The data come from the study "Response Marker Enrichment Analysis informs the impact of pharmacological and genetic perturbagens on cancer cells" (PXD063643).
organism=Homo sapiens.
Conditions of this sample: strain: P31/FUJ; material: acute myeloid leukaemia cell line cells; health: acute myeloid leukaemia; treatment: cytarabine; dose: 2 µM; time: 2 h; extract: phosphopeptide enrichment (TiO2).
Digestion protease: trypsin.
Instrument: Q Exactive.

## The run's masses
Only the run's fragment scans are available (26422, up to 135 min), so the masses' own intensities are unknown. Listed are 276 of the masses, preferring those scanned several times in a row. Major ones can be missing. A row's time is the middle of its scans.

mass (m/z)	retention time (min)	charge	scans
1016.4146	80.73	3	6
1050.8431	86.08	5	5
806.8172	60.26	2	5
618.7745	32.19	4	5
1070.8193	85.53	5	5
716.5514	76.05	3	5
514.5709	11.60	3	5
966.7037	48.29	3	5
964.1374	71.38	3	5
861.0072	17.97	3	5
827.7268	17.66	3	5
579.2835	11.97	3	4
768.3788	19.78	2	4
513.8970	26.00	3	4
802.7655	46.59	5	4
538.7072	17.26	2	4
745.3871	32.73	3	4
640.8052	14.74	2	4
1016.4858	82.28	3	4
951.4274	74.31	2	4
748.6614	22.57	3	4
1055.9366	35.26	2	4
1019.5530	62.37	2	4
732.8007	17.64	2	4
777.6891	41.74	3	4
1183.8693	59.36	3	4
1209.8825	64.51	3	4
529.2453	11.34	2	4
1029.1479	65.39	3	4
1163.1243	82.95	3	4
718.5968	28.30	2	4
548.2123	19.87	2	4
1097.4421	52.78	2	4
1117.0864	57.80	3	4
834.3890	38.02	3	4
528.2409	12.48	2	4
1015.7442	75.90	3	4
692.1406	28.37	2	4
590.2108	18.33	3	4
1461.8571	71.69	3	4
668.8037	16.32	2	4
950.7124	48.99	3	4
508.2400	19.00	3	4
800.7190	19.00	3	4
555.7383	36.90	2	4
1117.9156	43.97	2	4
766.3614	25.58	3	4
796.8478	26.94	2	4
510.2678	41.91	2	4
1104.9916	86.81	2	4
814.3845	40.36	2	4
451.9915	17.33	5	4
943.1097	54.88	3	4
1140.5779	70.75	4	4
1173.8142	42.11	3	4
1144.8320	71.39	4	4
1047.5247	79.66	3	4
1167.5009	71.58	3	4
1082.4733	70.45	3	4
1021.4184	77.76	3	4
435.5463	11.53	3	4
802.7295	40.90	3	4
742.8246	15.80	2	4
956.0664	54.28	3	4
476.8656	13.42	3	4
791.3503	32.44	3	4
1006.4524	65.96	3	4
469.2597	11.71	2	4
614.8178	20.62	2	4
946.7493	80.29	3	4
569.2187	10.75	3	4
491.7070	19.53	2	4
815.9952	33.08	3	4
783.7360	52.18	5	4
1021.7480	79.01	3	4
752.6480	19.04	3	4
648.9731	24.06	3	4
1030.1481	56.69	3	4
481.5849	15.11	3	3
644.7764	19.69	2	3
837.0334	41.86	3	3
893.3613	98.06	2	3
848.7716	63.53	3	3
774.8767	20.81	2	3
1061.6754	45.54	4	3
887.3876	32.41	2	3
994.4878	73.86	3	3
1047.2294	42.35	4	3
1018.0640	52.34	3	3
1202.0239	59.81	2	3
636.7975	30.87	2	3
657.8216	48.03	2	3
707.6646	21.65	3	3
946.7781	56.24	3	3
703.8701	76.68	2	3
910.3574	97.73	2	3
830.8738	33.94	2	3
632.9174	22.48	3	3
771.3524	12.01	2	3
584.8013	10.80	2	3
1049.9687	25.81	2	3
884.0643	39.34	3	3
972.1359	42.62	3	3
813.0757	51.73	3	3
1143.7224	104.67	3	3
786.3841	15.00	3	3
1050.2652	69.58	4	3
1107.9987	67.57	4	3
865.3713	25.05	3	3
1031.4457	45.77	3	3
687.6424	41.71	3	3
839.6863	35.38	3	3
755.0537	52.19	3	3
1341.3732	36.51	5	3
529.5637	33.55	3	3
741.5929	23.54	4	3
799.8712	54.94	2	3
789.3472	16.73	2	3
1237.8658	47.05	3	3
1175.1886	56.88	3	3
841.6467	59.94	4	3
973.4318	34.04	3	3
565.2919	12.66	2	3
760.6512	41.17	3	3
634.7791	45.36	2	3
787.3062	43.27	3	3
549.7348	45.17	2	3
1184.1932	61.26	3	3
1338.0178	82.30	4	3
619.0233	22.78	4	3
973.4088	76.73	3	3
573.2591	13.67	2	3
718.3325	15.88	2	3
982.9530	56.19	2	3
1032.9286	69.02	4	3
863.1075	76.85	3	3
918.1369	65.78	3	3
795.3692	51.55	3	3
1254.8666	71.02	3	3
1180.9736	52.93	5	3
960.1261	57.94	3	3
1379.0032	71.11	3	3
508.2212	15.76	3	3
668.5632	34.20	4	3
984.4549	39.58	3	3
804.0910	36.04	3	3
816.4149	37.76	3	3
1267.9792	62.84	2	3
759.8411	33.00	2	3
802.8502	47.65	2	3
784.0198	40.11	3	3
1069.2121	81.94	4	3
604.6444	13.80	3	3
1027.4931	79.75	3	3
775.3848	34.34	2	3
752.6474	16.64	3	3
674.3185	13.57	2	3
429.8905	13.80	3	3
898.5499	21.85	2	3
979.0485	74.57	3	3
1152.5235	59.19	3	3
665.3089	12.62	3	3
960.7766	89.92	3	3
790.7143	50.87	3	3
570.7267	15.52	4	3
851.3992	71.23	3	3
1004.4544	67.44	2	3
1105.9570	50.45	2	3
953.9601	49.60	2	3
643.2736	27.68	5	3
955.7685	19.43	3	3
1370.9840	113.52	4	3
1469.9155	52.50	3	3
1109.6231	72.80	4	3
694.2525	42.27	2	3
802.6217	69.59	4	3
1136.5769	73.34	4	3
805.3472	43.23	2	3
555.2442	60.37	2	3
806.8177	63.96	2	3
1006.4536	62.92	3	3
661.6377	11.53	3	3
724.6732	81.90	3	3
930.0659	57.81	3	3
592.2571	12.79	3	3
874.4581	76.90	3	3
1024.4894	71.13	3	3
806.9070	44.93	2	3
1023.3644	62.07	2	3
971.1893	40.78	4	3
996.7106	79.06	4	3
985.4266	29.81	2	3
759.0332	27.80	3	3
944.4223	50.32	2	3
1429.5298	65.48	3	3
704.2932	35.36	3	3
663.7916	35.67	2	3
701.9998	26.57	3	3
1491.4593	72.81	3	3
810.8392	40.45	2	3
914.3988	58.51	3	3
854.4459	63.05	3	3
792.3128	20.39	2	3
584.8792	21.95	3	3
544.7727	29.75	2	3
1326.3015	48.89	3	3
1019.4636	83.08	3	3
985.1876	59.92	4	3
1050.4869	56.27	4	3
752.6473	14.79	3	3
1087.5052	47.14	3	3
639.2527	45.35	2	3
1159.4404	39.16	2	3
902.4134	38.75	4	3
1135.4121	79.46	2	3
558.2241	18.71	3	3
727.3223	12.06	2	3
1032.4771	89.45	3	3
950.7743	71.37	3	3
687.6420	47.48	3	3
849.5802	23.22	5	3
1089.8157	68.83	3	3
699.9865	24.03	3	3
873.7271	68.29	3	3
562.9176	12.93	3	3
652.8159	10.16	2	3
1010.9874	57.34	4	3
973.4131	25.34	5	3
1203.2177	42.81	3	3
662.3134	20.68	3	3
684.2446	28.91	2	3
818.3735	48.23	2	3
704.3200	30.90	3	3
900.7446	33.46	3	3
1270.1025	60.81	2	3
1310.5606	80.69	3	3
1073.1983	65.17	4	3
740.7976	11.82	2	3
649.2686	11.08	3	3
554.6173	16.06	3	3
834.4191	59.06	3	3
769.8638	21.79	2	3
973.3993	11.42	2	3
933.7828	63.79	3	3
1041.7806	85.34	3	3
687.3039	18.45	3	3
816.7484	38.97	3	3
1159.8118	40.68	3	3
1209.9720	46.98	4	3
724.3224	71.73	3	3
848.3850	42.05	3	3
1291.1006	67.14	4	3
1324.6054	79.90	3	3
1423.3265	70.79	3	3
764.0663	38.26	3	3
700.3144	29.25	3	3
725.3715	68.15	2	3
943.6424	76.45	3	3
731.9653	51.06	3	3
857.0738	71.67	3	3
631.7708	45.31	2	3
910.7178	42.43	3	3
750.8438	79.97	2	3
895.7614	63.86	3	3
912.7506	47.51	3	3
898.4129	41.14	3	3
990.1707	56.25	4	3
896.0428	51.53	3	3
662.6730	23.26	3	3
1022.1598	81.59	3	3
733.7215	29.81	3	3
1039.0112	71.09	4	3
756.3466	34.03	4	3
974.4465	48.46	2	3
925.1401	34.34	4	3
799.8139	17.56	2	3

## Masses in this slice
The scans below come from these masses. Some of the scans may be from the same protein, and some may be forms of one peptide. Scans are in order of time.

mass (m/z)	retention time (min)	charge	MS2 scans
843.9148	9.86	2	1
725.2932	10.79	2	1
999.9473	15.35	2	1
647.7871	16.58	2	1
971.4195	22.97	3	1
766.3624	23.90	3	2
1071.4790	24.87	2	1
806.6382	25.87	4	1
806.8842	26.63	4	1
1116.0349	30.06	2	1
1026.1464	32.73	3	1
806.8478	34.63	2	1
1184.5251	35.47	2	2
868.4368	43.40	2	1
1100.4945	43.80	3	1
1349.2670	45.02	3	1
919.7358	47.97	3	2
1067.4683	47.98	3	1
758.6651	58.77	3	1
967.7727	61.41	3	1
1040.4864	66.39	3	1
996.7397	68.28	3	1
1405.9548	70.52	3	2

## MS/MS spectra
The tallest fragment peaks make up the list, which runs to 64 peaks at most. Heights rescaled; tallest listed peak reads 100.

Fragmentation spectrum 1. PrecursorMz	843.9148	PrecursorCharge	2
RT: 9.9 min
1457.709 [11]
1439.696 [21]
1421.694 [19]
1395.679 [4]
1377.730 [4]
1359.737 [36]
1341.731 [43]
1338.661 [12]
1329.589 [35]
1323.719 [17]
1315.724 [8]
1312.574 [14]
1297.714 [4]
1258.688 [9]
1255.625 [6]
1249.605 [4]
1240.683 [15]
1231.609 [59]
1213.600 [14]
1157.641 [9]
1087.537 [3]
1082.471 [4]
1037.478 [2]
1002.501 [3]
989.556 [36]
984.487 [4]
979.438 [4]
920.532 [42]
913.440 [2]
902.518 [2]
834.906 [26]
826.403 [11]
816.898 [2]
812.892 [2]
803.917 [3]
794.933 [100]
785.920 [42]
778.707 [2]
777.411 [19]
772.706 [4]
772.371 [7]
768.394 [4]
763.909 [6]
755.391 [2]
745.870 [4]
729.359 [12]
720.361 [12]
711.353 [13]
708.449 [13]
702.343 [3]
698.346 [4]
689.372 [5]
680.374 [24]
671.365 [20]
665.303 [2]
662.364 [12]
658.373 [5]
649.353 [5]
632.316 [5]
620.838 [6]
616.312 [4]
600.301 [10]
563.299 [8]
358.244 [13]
Match: KTKPPRPDS(ph)PATTPN
Est. probability: 0.99
Not ruled out: none
From: ETS-related transcription factor Elf-1 (ELF1, P32519)
Fragment matches: y6 600.30; y12 1329.59; y12^2 665.30; b3 358.24; b6 708.45; b8 920.53; b9 1087.54; b11 1255.63; b13 1457.71; b13^2 729.36; y12-H3PO4 1231.61; y12-NH3 1312.57; y12-H3PO4^2 616.31; b8-H2O 902.52; b9-H3PO4 989.56; b11-H3PO4 1157.64; b12-H3PO4 1258.69; b12-H2O 1338.66; b13-H3PO4 1359.74; b13-H2O 1439.70; b13-H3PO4^2 680.37; b13-H2O^2 720.36; p-H3PO4^2 794.93; p-H2O^2 834.91; internal PPRPD 563.30

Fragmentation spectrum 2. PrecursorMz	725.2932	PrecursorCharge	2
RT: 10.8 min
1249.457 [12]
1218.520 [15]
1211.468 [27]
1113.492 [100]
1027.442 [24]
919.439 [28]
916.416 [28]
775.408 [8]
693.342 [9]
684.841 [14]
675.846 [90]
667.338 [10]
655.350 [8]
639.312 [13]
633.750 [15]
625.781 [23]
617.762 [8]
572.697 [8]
Match: THS(ph)QGGYGSQGYK
Est. probability: 0.90
Not ruled out: none
From: Phenylalanine--tRNA ligase alpha subunit (FARSA, Q9Y285)
Fragment matches: y6 639.31; y9 916.42; y11 1211.47; y10-NH3 1027.44; y11-H3PO4 1113.49; y12-H3PO4^2 625.78

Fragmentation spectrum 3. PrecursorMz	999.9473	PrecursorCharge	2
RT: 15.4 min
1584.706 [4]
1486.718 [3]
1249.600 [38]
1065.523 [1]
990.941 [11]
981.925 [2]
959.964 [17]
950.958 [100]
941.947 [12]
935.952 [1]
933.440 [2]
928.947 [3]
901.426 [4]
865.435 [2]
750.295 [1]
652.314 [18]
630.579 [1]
Match: GNSRPGT(ph)PSAEGGSTSSTLR
Est. probability: 0.60
Not ruled out: none
From: General transcription factor IIF subunit 1 (GTF2F1, P35269), if the peptide is right
Fragment matches: y9 865.44; y11 1065.52; y13 1249.60; y16 1584.71; b7 750.30; y16-H3PO4 1486.72; b7-H3PO4 652.31; p-H3PO4^2 950.96; p-H2O^2 990.94

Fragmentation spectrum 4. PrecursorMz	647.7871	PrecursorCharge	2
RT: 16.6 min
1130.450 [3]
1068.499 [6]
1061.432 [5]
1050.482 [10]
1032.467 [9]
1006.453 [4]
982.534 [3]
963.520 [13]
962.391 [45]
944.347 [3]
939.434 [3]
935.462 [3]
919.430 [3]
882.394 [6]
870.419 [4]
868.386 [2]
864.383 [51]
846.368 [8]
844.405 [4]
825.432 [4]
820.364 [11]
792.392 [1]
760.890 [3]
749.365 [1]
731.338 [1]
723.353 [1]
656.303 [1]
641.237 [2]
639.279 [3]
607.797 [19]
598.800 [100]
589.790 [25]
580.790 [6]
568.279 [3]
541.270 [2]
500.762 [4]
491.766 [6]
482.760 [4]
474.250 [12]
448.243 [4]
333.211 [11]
Match: RTS(ph)FSTSDVSK
Est. probability: 0.75
Not ruled out: RT(ph)SFSTSDVSK (0.20)
The site of the modification is ambiguous.
From: Unconventional myosin-IXb (MYO9B, Q13459)
Fragment matches (best match): y3 333.21; y4 448.24; y7 723.35; y8 870.42; b9 1061.43; y9-H3PO4 939.43; b4-H3PO4 474.25; b5-H2O 641.24; b7-H3PO4 749.37; b8-H3PO4 864.38; b8-H2O 944.35; b10-H3PO4 1050.48; b10-H2O 1130.45; p-H3PO4^2 598.80; p-NH3^2 639.28

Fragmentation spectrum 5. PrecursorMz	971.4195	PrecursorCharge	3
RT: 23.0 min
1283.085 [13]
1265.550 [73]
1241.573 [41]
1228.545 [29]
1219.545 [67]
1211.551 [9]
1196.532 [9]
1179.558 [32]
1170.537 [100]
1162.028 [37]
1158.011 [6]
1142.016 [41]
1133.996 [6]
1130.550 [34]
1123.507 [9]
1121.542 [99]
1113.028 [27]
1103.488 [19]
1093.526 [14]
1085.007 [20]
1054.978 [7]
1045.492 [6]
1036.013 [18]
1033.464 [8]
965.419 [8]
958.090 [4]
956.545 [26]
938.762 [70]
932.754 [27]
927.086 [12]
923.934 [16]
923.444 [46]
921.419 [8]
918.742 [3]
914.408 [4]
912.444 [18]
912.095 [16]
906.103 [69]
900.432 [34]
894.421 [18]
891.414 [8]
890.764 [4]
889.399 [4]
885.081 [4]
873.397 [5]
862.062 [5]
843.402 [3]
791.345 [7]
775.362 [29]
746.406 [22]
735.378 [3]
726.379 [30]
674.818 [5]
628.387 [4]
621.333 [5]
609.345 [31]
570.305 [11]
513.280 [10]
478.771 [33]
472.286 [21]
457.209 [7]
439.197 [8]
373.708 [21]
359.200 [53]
Match: SGSGSVGNGSSRYS(ph)PSQNS(ph)PIHHIPSR
Est. probability: 0.90
Not ruled out: SGSGSVGNGSSRYS(ph)PS(ph)QNSPIHHIPSR (0.05)
The site of the modification is ambiguous.
From: Bcl-2-associated transcription factor 1 (BCLAF1, Q9NYF8)
Fragment matches (best match): y3 359.20; y4 472.29; y5 609.35; y6 746.41; y6^2 373.71; y8 956.55; y8^2 478.77; y13^2 775.36; y19^2 1134.00; y21^2 1219.55; b12 1033.46; b13 1196.53; y9-H3PO4^2 513.28; y10-H3PO4^2 570.31; y11-NH3^2 674.82; y13-H3PO4^2 726.38; y15-H3PO4^2 891.41; y19-H3PO4^2 1085.01; y20-H3PO4^2 1142.02; y21-H3PO4^2 1170.54; b6-H2O 457.21; b14-H3PO4 1265.55; b22-H3PO4^2 1103.49; b24-H3PO4^2 1228.55; p-H3PO4^3 938.76; p-H2O^3 965.42

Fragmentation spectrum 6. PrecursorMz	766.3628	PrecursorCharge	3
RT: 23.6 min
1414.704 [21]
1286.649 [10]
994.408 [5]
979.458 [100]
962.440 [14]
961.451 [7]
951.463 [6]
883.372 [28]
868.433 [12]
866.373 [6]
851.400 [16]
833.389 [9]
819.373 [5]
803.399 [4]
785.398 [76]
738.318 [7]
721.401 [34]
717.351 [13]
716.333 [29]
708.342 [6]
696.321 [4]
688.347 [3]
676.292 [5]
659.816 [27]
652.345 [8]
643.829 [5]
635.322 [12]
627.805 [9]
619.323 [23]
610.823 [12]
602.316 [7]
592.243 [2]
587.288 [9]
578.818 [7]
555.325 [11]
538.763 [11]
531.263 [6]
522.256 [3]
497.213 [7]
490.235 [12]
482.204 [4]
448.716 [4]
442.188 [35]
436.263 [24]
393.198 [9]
Match: LQQQHSEQPPLQPS(ph)PVM(ox)TR
Est. probability: 0.99
Not ruled out: none
From: Torsin-1A-interacting protein 1 (TOR1AIP1, Q5JTV8)
Fragment matches: y5 619.32; y7 883.37; y7^2 442.19; y11^2 659.82; b5 635.32; b7 851.40; b8 979.46; b8^2 490.24; b9^2 538.76; b10^2 587.29; b11 1286.65; b11^2 643.83; b12 1414.70; y5-CH4SO 555.33; y6-H3PO4 688.35; y7-H3PO4 785.40; y7-CH4SO 819.37; y7-H3PO4^2 393.20; y8-NH3 994.41; y8-H2O^2 497.21; y11-H3PO4^2 610.82; b7-H2O 833.39; b8-H2O 961.45; b8-NH3 962.44; a8 951.46

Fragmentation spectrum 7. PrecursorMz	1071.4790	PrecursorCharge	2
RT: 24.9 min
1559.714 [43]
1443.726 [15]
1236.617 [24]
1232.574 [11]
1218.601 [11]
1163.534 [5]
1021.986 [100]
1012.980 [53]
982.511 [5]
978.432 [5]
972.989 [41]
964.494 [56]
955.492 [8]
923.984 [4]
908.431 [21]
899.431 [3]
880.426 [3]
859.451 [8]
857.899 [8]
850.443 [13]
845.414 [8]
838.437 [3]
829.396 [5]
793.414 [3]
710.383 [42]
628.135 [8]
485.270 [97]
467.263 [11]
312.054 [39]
Match: LDTGPQSLS(ph)GKST(ph)PQPPSGK
Est. probability: 0.35
Not ruled out: LDTGPQS(ph)LSGKST(ph)PQPPSGK (0.25); LDTGPQSLSGKS(ph)T(ph)PQPPSGK (0.10); LDTGPQSLS(ph)GKS(ph)TPQPPSGK (0.10)
The site of the modification is ambiguous.
From: General transcription factor IIF subunit 1 (GTF2F1, P35269), if the peptide is right
Fragment matches (best match): y5 485.27; y7 710.38; y9 978.43; y11 1163.53; y5-H2O 467.26; y8-H3PO4 793.41; y12-H3PO4 1232.57; y16-H3PO4^2 829.40; y17-H3PO4^2 857.90; y18-H3PO4^2 908.43; b15-H3PO4 1559.71

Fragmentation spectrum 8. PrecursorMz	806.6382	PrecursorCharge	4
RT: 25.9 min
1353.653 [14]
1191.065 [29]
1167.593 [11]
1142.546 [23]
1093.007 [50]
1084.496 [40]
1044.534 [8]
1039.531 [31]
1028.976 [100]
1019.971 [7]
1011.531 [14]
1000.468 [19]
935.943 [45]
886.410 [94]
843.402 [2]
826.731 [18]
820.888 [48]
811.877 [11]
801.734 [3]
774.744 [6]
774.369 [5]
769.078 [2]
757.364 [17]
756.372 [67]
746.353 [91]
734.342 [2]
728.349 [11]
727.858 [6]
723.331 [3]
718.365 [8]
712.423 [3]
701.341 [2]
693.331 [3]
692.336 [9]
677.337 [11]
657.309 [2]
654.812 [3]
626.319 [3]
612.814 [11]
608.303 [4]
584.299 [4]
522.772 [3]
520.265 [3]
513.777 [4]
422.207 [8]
Match: RPQYSNPPVQGEVMEGADNQGAGEQGRPVR
Est. probability: 0.90
Not ruled out: none
From: Y-box-binding protein 1 (YBX1, P67809)
Fragment matches: y6 712.42; y10^2 513.78; y13^2 692.34; y14^2 727.86; y15^2 756.37; y16^2 820.89; y17^2 886.41; y18^2 935.94; y19^2 1000.47; y20^2 1028.98; y21^2 1093.01; y22^2 1142.55; y23^2 1191.07; y24^3 826.73; b6 746.35; b7 843.40; b7^2 422.21; b9 1039.53; b9^2 520.27; b10 1167.59; b10^2 584.30; b11^2 612.81; b12 1353.65; b12^2 677.34; y12-NH3^2 626.32; y16-H2O^2 811.88; y20-H2O^2 1019.97; y21-NH3^2 1084.50; b6-H2O 728.35; a6 718.37; a9 1011.53; internal PPVQGE 608.30

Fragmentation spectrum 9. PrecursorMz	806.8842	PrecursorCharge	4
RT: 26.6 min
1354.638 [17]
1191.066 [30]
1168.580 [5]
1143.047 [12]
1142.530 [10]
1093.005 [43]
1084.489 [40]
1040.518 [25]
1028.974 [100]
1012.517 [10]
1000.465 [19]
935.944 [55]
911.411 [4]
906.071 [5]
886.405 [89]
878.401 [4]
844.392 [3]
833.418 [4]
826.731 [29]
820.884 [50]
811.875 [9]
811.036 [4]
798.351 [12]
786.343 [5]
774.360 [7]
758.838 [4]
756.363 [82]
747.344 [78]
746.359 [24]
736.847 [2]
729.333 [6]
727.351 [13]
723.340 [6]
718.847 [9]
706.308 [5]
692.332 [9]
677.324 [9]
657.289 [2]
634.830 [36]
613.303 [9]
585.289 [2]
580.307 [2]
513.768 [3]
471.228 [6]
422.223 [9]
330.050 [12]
Compared with scan 8, this peptide measures about 0.98 Da heavier. The peaks in common include scan 8's y17^2, y18^2, y19^2, y20^2, y21^2, y22^2, y23^2 and y24^3. Shifted by that mass, divided by the ion's charge: scan 8's b6 to 747.34, b7 to 844.39, b9 to 1040.52, b10 to 1168.58, b11^2 to 613.30.
Match: RPQYSN(deam)PPVQGEVMEGADNQGAGEQGRPVR
Est. probability: 0.75
Not ruled out: RPQ(deam)YSNPPVQGEVMEGADNQGAGEQGRPVR (0.15)
The site of the modification is ambiguous.
From: Y-box-binding protein 1 (YBX1, P67809)
Fragment matches (best match): y10^2 513.77; y12^2 634.83; y13^2 692.33; y15^2 756.36; y16^2 820.88; y17^2 886.41; y18^2 935.94; y19^2 1000.47; y20^2 1028.97; y21^2 1093.01; y22^2 1142.53; y23^2 1191.07; y24^3 826.73; b6 747.34; b7 844.39; b8^2 471.23; b9 1040.52; b10 1168.58; b11^2 613.30; b12 1354.64; b13^2 727.35; y16-H2O^2 811.88; y21-NH3^2 1084.49; b6-H2O 729.33; b13-NH3^2 718.85; a9 1012.52

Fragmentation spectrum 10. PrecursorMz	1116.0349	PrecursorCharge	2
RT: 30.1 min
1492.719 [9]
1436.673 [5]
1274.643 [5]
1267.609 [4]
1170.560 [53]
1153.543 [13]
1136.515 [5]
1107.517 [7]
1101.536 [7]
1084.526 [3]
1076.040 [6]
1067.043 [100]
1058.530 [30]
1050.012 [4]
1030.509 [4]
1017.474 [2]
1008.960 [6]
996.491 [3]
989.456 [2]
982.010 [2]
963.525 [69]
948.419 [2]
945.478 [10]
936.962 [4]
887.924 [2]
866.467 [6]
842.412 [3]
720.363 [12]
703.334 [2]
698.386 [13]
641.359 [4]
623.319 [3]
Match: KNLFNNQGNAS(ph)PPAGPSNVPK
Est. probability: 0.90
Not ruled out: none
From: FYN-binding protein 1 (FYB1, O15117)
Fragment matches: y6 641.36; y7 698.39; y9 866.47; y10 963.53; b9 1030.51; b10 1101.54; y14-H3PO4 1274.64; b7-NH3 842.41; b10-NH3 1084.53; b11-H3PO4 1170.56; b12-H3PO4 1267.61; b15-H3PO4 1492.72; b19-H3PO4^2 945.48; p-H3PO4^2 1067.04; p-NH3^2 1107.52

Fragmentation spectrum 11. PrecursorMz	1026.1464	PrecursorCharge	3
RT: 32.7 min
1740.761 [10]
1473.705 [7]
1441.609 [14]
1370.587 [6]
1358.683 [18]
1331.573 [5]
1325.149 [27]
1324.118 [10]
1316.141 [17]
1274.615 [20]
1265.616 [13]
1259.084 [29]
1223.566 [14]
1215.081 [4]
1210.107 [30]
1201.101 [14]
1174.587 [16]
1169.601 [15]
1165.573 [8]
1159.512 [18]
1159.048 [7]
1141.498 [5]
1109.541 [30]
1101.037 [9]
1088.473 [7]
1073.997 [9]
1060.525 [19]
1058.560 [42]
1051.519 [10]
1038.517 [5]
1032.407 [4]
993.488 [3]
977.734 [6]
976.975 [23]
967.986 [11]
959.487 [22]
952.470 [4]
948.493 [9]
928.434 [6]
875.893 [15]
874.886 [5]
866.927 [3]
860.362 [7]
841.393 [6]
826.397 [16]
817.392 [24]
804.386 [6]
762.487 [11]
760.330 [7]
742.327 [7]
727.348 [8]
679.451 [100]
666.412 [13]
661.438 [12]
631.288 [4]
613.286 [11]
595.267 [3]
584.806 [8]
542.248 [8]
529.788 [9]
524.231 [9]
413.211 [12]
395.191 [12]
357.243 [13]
Match: ESLTEAEVATEKEGEDGDQPTT(ph)PPKPLK
Est. probability: 0.85
Not ruled out: none
From: DNA ligase 1 (LIG1, P18858)
Fragment matches: y3 357.24; y6 679.45; y9 1058.56; y9^2 529.79; y12 1358.68; y13 1473.71; y19^2 1074.00; y21^2 1159.05; y22^2 1223.57; y23^2 1259.08; b6 631.29; b7 760.33; y7-H3PO4 762.49; y10-NH3 1169.60; y10-H2O^2 584.81; y20-H3PO4^2 1060.53; y22-H3PO4^2 1174.59; y22-NH3^2 1215.08; y23-H3PO4^2 1210.11; y24-H3PO4^2 1274.62; y25-H3PO4^2 1325.15; b4-H2O 413.21; b5-H2O 542.25; b6-H2O 613.29; b7-H2O 742.33; b8-H2O 841.39; p-H3PO4^3 993.49

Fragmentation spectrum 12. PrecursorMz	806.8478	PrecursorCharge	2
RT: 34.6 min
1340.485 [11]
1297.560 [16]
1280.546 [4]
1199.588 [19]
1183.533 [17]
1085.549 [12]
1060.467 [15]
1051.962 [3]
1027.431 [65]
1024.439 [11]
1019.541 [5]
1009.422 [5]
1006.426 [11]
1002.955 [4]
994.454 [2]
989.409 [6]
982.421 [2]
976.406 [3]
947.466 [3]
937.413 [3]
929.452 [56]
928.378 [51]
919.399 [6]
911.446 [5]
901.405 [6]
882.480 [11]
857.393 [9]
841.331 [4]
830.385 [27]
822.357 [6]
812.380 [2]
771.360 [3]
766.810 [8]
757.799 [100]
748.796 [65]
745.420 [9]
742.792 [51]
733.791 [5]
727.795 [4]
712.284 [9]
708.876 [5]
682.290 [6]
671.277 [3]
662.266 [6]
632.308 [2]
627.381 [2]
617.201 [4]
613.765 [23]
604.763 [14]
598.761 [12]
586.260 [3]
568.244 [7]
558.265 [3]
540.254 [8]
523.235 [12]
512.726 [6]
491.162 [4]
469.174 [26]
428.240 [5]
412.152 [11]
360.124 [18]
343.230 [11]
Match: EWNGVVSESDS(ph)PVK
Est. probability: 0.80
Not ruled out: EWNGVVSES(ph)DSPVK (0.20)
The site of the modification is ambiguous.
From: DNA ligase 1 (LIG1, P18858)
Fragment matches (best match): y3 343.23; y6 712.28; y7 841.33; y8 928.38; y9 1027.43; y11 1183.53; y12 1297.56; b5 586.26; b8 901.41; y8-H3PO4 830.39; y9-H3PO4 929.45; y9-H2O 1009.42; y11-H3PO4 1085.55; y12-H3PO4 1199.59; y12-NH3 1280.55; b4-H2O 469.17; b5-H2O 568.24; a5 558.27

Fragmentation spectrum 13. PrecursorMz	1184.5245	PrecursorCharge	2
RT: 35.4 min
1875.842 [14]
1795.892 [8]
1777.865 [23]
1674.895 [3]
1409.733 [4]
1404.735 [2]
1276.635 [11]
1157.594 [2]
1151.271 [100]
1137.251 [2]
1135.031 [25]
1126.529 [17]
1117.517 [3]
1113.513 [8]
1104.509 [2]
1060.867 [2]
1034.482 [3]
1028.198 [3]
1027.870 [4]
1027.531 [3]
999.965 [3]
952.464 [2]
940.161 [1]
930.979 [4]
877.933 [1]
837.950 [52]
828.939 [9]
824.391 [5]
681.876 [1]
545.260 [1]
Match: TTS(ph)FAESC(cam)KPVQQPSAFGSMK
Est. probability: 0.65
Not ruled out: TTSFAES(ph)C(cam)KPVQQPSAFGSMK (0.10); T(ph)TSFAESC(cam)KPVQQPSAFGSMK (0.10)
The site of the modification is ambiguous.
From: Glycogen synthase kinase-3 beta (GSK3B, P49841)
Fragment matches (best match): y8 824.39; y9 952.46; y12 1276.64; y13 1404.74; y18^2 999.97; y19-H3PO4^2 1034.48

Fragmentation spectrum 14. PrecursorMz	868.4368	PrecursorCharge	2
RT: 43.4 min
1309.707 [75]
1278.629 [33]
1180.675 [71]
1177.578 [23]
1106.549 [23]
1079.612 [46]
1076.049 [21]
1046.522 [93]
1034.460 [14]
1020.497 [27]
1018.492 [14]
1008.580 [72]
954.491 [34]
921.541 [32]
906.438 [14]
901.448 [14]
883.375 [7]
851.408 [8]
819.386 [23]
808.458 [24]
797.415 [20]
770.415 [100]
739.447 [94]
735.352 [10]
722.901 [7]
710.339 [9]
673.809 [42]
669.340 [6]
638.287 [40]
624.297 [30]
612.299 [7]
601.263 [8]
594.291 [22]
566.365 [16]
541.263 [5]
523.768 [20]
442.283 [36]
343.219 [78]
Match: SAAVETASLS(ph)PSLVPAR
Est. probability: 0.99
Not ruled out: none
From: Protein CLEC16A (CLEC16A, Q2KHT3)
Fragment matches: y4 442.28; y7 739.45; y8 906.44; y10 1106.55; y11 1177.58; y12 1278.63; y8-H3PO4 808.46; y9-H3PO4 921.54; y10-H3PO4 1008.58; y11-H3PO4 1079.61; y12-H3PO4 1180.68; y13-H3PO4 1309.71; b6-H2O 541.26; b7-H2O 612.30

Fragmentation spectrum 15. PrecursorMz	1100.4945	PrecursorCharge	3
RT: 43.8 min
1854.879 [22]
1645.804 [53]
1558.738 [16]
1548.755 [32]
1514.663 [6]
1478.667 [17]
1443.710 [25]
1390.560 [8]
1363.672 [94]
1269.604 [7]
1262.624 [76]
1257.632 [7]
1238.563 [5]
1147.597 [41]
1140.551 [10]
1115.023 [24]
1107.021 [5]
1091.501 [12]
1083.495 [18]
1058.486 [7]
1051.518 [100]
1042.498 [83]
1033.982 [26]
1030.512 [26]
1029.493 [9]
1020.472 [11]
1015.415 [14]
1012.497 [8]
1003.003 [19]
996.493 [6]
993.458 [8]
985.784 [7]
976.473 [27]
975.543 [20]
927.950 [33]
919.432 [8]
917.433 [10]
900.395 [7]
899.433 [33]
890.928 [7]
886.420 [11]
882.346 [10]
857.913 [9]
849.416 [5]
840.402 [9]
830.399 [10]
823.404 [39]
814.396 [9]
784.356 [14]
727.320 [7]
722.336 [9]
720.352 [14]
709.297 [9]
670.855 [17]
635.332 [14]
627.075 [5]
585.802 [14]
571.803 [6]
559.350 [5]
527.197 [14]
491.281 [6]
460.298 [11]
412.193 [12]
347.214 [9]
Match: FVPAENDSILM(ox)NPAQDGEVQLS(ph)QNDDKTK
Est. probability: 0.90
Not ruled out: none
From: TP53-binding protein 1 (TP53BP1, Q12888)
Fragment matches: y4 491.28; y6 720.35; y8 1015.42; y26^2 1478.67; y7-H2O 830.40; y8-H3PO4 917.43; y9-H3PO4 1030.51; y10-H2O 1238.56; y11-H3PO4 1257.63; y13-H3PO4 1443.71; y14-H3PO4 1558.74; y17-H3PO4 1854.88; y17-H3PO4^2 927.95; y19-H3PO4^2 1058.49; y20-H3PO4^2 1115.02

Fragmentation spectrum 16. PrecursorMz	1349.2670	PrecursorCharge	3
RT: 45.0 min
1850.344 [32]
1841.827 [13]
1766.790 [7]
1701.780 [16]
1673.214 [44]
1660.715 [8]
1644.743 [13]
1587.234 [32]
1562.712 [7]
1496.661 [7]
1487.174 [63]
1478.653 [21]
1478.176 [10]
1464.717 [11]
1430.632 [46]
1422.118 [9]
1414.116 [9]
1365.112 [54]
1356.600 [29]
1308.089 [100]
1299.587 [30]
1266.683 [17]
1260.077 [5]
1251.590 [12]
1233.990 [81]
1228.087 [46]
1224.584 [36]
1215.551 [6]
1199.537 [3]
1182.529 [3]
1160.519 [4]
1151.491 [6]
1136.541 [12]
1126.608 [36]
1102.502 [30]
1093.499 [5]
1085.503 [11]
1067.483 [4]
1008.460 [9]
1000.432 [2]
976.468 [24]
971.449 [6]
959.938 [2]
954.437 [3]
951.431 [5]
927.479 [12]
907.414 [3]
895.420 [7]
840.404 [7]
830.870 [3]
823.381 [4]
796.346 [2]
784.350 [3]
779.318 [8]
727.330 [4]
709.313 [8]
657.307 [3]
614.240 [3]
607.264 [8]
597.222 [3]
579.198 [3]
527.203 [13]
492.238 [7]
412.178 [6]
Match: FVPAENDSILMNPAQDGEVQLS(ph)QNDDKTKGDDTDTR via the M+2 peak
Est. probability: 0.90
Not ruled out: none
From: TP53-binding protein 1 (TP53BP1, Q12888)
Fragment matches: y4 492.24; y5 607.26; y7 779.32; y8 907.41; y9 1008.46; y10 1136.54; y11 1251.59; y20^2 1151.49; y25^2 1414.12; y14-NH3^2 796.35; y17-H3PO4^2 959.94; y17-NH3^2 1000.43; y20-H3PO4^2 1102.50; y24-H3PO4^2 1308.09; y25-H3PO4^2 1365.11; y26-H3PO4^2 1430.63; y27-H3PO4^2 1487.17; y29-H3PO4^2 1587.23; y30-H3PO4^2 1644.74; y31-H3PO4^2 1701.78; y33-H2O^2 1841.83; y34-H3PO4^2 1850.34; internal PAENDS 614.24

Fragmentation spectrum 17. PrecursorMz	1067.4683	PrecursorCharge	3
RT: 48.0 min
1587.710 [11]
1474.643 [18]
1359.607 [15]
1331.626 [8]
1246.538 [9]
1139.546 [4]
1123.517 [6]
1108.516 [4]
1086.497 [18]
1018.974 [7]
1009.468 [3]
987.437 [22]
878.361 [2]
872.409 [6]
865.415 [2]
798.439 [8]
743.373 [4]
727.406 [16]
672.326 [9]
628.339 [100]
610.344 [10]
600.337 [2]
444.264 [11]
Match: GREETVAEDVC(cam)IDLTC(cam)DS(ph)GSQAVPSPATR
Est. probability: 0.40
Not ruled out: GREETVAEDVC(cam)IDLTC(cam)DSGS(ph)QAVPSPATR (0.35); GREETVAEDVC(cam)IDLT(ph)C(cam)DSGSQAVPSPATR (0.15)
The site of the modification is ambiguous.
From: TP53-binding protein 1 (TP53BP1, Q12888)
Fragment matches (best match): y4 444.26; y6 628.34; y7 727.41; y8 798.44; b6 672.33; b7 743.37; b8 872.41; b9 987.44; b10 1086.50; b11 1246.54; b12 1359.61; b13 1474.64; b14 1587.71; a12 1331.63

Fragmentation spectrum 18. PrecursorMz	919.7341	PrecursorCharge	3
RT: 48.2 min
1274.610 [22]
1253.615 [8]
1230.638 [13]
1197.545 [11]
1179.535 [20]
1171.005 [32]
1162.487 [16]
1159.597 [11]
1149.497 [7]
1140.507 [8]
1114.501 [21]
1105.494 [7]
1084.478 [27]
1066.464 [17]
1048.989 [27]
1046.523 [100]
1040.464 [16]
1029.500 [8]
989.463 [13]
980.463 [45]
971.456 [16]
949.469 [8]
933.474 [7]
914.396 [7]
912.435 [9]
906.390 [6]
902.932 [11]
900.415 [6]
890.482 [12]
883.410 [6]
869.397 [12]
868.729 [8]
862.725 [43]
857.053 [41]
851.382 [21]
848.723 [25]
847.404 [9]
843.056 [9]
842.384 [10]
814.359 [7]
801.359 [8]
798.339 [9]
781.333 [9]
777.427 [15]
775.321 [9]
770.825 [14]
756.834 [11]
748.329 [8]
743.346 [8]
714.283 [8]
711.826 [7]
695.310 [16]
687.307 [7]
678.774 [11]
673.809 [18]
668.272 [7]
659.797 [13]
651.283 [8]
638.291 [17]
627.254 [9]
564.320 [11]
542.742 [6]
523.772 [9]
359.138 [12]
Match: none found

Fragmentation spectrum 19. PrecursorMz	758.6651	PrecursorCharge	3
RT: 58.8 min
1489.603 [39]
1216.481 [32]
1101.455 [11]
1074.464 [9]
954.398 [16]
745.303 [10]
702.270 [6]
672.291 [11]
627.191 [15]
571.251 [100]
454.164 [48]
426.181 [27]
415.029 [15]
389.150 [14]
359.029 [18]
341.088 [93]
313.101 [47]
Match: LC(cam)DFGSASHVADNDITPY(ph)LV
Est. probability: 0.85
Not ruled out: LC(cam)DFGSASHVADNDIT(ph)PYLV (0.05)
The site of the modification is ambiguous.
From: Serine/threonine-protein kinase PRP4 homolog (PRP4K, Q13523)
Fragment matches (best match): y4 571.25; y5 672.29; b3 389.15; b10 1074.46; b14 1489.60; b14^2 745.30

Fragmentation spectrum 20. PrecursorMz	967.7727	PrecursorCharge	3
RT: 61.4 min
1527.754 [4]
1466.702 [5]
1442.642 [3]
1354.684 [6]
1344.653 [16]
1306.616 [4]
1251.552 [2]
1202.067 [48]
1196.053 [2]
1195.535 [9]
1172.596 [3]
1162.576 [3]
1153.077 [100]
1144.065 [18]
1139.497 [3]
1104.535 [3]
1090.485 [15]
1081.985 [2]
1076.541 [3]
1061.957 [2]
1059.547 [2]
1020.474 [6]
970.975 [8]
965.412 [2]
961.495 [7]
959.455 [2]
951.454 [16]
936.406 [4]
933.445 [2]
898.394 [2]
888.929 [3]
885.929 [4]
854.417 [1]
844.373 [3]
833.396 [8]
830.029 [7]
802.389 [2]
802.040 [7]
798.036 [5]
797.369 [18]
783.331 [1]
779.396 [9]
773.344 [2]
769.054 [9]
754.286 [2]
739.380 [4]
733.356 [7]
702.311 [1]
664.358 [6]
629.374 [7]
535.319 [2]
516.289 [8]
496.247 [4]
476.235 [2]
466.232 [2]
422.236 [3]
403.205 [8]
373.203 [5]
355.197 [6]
Match: ETAVPGPLGIEDIS(ph)PNLS(ph)PDDKSFSR
Est. probability: 0.85
Not ruled out: none
From: TP53-binding protein 1 (TP53BP1, Q12888)
Fragment matches: y4 496.25; y6 739.38; y7 854.42; y8 951.45; y8^2 476.24; y12 1442.64; y8-H2O 933.45; y9-H3PO4 1020.47; y12-H3PO4 1344.65; y22-H3PO4^2 1202.07

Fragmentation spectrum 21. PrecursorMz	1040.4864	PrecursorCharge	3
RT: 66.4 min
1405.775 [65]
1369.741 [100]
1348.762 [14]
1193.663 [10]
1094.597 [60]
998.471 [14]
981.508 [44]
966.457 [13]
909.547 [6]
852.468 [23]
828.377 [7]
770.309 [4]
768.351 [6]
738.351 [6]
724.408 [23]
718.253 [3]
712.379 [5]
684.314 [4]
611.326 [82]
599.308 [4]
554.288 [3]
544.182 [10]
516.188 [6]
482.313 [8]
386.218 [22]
Match: VADPVDSSNLDTC(cam)GSIS(ph)QVIEQLPQPNR
Est. probability: 0.65
Not ruled out: VADPVDSSNLDTC(cam)GS(ph)ISQVIEQLPQPNR (0.20)
The site of the modification is ambiguous.
From: TP53-binding protein 1 (TP53BP1, Q12888)
Fragment matches (best match): y3 386.22; y5 611.33; y6 724.41; y7 852.47; y8 981.51; y9 1094.60; y10 1193.66; b7 684.31; b10 998.47

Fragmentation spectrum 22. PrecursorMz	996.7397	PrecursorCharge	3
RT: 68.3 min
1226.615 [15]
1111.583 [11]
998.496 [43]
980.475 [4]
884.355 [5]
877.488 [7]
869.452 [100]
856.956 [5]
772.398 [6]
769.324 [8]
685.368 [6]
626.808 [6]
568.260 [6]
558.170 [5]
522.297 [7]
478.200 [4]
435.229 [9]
Match: AGS(ph)PLC(cam)NSNLQDS(ph)EEDIEPSYSLFR
Est. probability: 0.55
Not ruled out: AGS(ph)PLC(cam)NS(ph)NLQDSEEDIEPSYSLFR (0.25); AGSPLC(cam)NS(ph)NLQDS(ph)EEDIEPSYSLFR (0.10)
The site of the modification is ambiguous.
From: Rho GTPase-activating protein 35 (ARHGAP35, Q9NRY4)
Fragment matches (best match): y4 522.30; y5 685.37; y6 772.40; y7 869.45; y7^2 435.23; y8 998.50; y9 1111.58; y10 1226.62; y8-H2O 980.48; b6-H3PO4 568.26; b8-H3PO4 769.32

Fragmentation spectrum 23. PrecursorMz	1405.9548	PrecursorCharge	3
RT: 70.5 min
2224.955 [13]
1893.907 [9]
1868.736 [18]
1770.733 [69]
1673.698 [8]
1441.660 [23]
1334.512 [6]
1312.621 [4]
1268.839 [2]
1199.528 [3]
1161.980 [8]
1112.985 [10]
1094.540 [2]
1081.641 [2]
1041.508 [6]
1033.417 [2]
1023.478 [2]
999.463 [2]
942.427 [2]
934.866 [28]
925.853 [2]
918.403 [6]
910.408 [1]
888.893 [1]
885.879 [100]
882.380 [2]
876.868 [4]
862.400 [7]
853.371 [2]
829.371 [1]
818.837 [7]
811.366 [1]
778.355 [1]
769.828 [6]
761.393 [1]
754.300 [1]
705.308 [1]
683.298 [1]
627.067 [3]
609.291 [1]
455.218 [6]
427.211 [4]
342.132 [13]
Match: LGLGIDEDEVAAEEPNAAVPDEIPPLEGDEDAS(ph)RMEEVD
Est. probability: 0.90
Not ruled out: none
From: Heat shock protein HSP 90-beta (HSP90AB1, P08238)
Fragment matches: y6 778.36; y16 1868.74; y16^2 934.87; y20^2 1161.98; b9 942.43; b10 1041.51; b13 1312.62; b14 1441.66; b19 1893.91; y8-H3PO4 918.40; y9-H3PO4 1033.42; y12-H3PO4 1334.51; y15-H3PO4 1673.70; y16-H3PO4 1770.73; y16-H3PO4^2 885.88; y16-H2O^2 925.85; y20-H3PO4 2224.96; y20-H3PO4^2 1112.99; b11-H2O 1094.54; internal PDE 342.13; internal PPLEGD 609.29

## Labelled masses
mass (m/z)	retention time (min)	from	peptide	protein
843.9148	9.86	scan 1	KTKPPRPDS(ph)PATTPN	ELF1
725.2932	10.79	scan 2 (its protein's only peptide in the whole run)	THS(ph)QGGYGSQGYK	FARSA (rests on one peptide)
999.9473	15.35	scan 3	GNSRPGT(ph)PSAEGGSTSSTLR (uncertain)	GTF2F1, if the peptide is right
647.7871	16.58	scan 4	RTS(ph)FSTSDVSK (site uncertain)	MYO9B
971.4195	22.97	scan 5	SGSGSVGNGSSRYS(ph)PSQNS(ph)PIHHIPSR (site uncertain)	BCLAF1
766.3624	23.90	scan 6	LQQQHSEQPPLQPS(ph)PVM(ox)TR	TOR1AIP1
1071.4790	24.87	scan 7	LDTGPQSLS(ph)GKST(ph)PQPPSGK (only a guess)	GTF2F1, if the peptide is right
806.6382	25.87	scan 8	RPQYSNPPVQGEVMEGADNQGAGEQGRPVR	YBX1
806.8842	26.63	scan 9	RPQYSN(deam)PPVQGEVMEGADNQGAGEQGRPVR (site uncertain)	YBX1
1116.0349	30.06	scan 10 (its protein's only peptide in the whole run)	KNLFNNQGNAS(ph)PPAGPSNVPK	FYB1 (rests on one peptide)
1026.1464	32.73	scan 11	ESLTEAEVATEKEGEDGDQPTT(ph)PPKPLK	LIG1
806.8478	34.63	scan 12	EWNGVVSESDS(ph)PVK (site uncertain)	LIG1
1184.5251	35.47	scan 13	TTS(ph)FAESC(cam)KPVQQPSAFGSMK (site uncertain)	GSK3B
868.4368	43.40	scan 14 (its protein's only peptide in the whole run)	SAAVETASLS(ph)PSLVPAR	CLEC16A (rests on one peptide)
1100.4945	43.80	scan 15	FVPAENDSILM(ox)NPAQDGEVQLS(ph)QNDDKTK	TP53BP1
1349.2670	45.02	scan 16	FVPAENDSILMNPAQDGEVQLS(ph)QNDDKTKGDDTDTR via the M+2 peak	TP53BP1
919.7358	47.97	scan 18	no label	-
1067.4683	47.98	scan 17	GREETVAEDVC(cam)IDLTC(cam)DS(ph)GSQAVPSPATR (site uncertain)	TP53BP1
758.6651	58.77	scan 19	LC(cam)DFGSASHVADNDITPY(ph)LV (site uncertain)	PRP4K
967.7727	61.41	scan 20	ETAVPGPLGIEDIS(ph)PNLS(ph)PDDKSFSR	TP53BP1
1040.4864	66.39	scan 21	VADPVDSSNLDTC(cam)GSIS(ph)QVIEQLPQPNR (site uncertain)	TP53BP1
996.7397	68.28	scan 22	AGS(ph)PLC(cam)NSNLQDS(ph)EEDIEPSYSLFR (site uncertain)	ARHGAP35
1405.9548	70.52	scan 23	LGLGIDEDEVAAEEPNAAVPDEIPPLEGDEDAS(ph)RMEEVD	HSP90AB1

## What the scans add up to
- Scans 11 and 12: 2 peptides of DNA ligase 1 (LIG1, P18858). These scans cover residues 41-54 and 162-189 of its 919 residues.
- Scans 15, 16, 17, 20 and 21: 5 peptides of TP53-binding protein 1 (TP53BP1, Q12888). These scans cover residues 89-116, 559-594, 606-634 and 1413-1438 of its 1972 residues.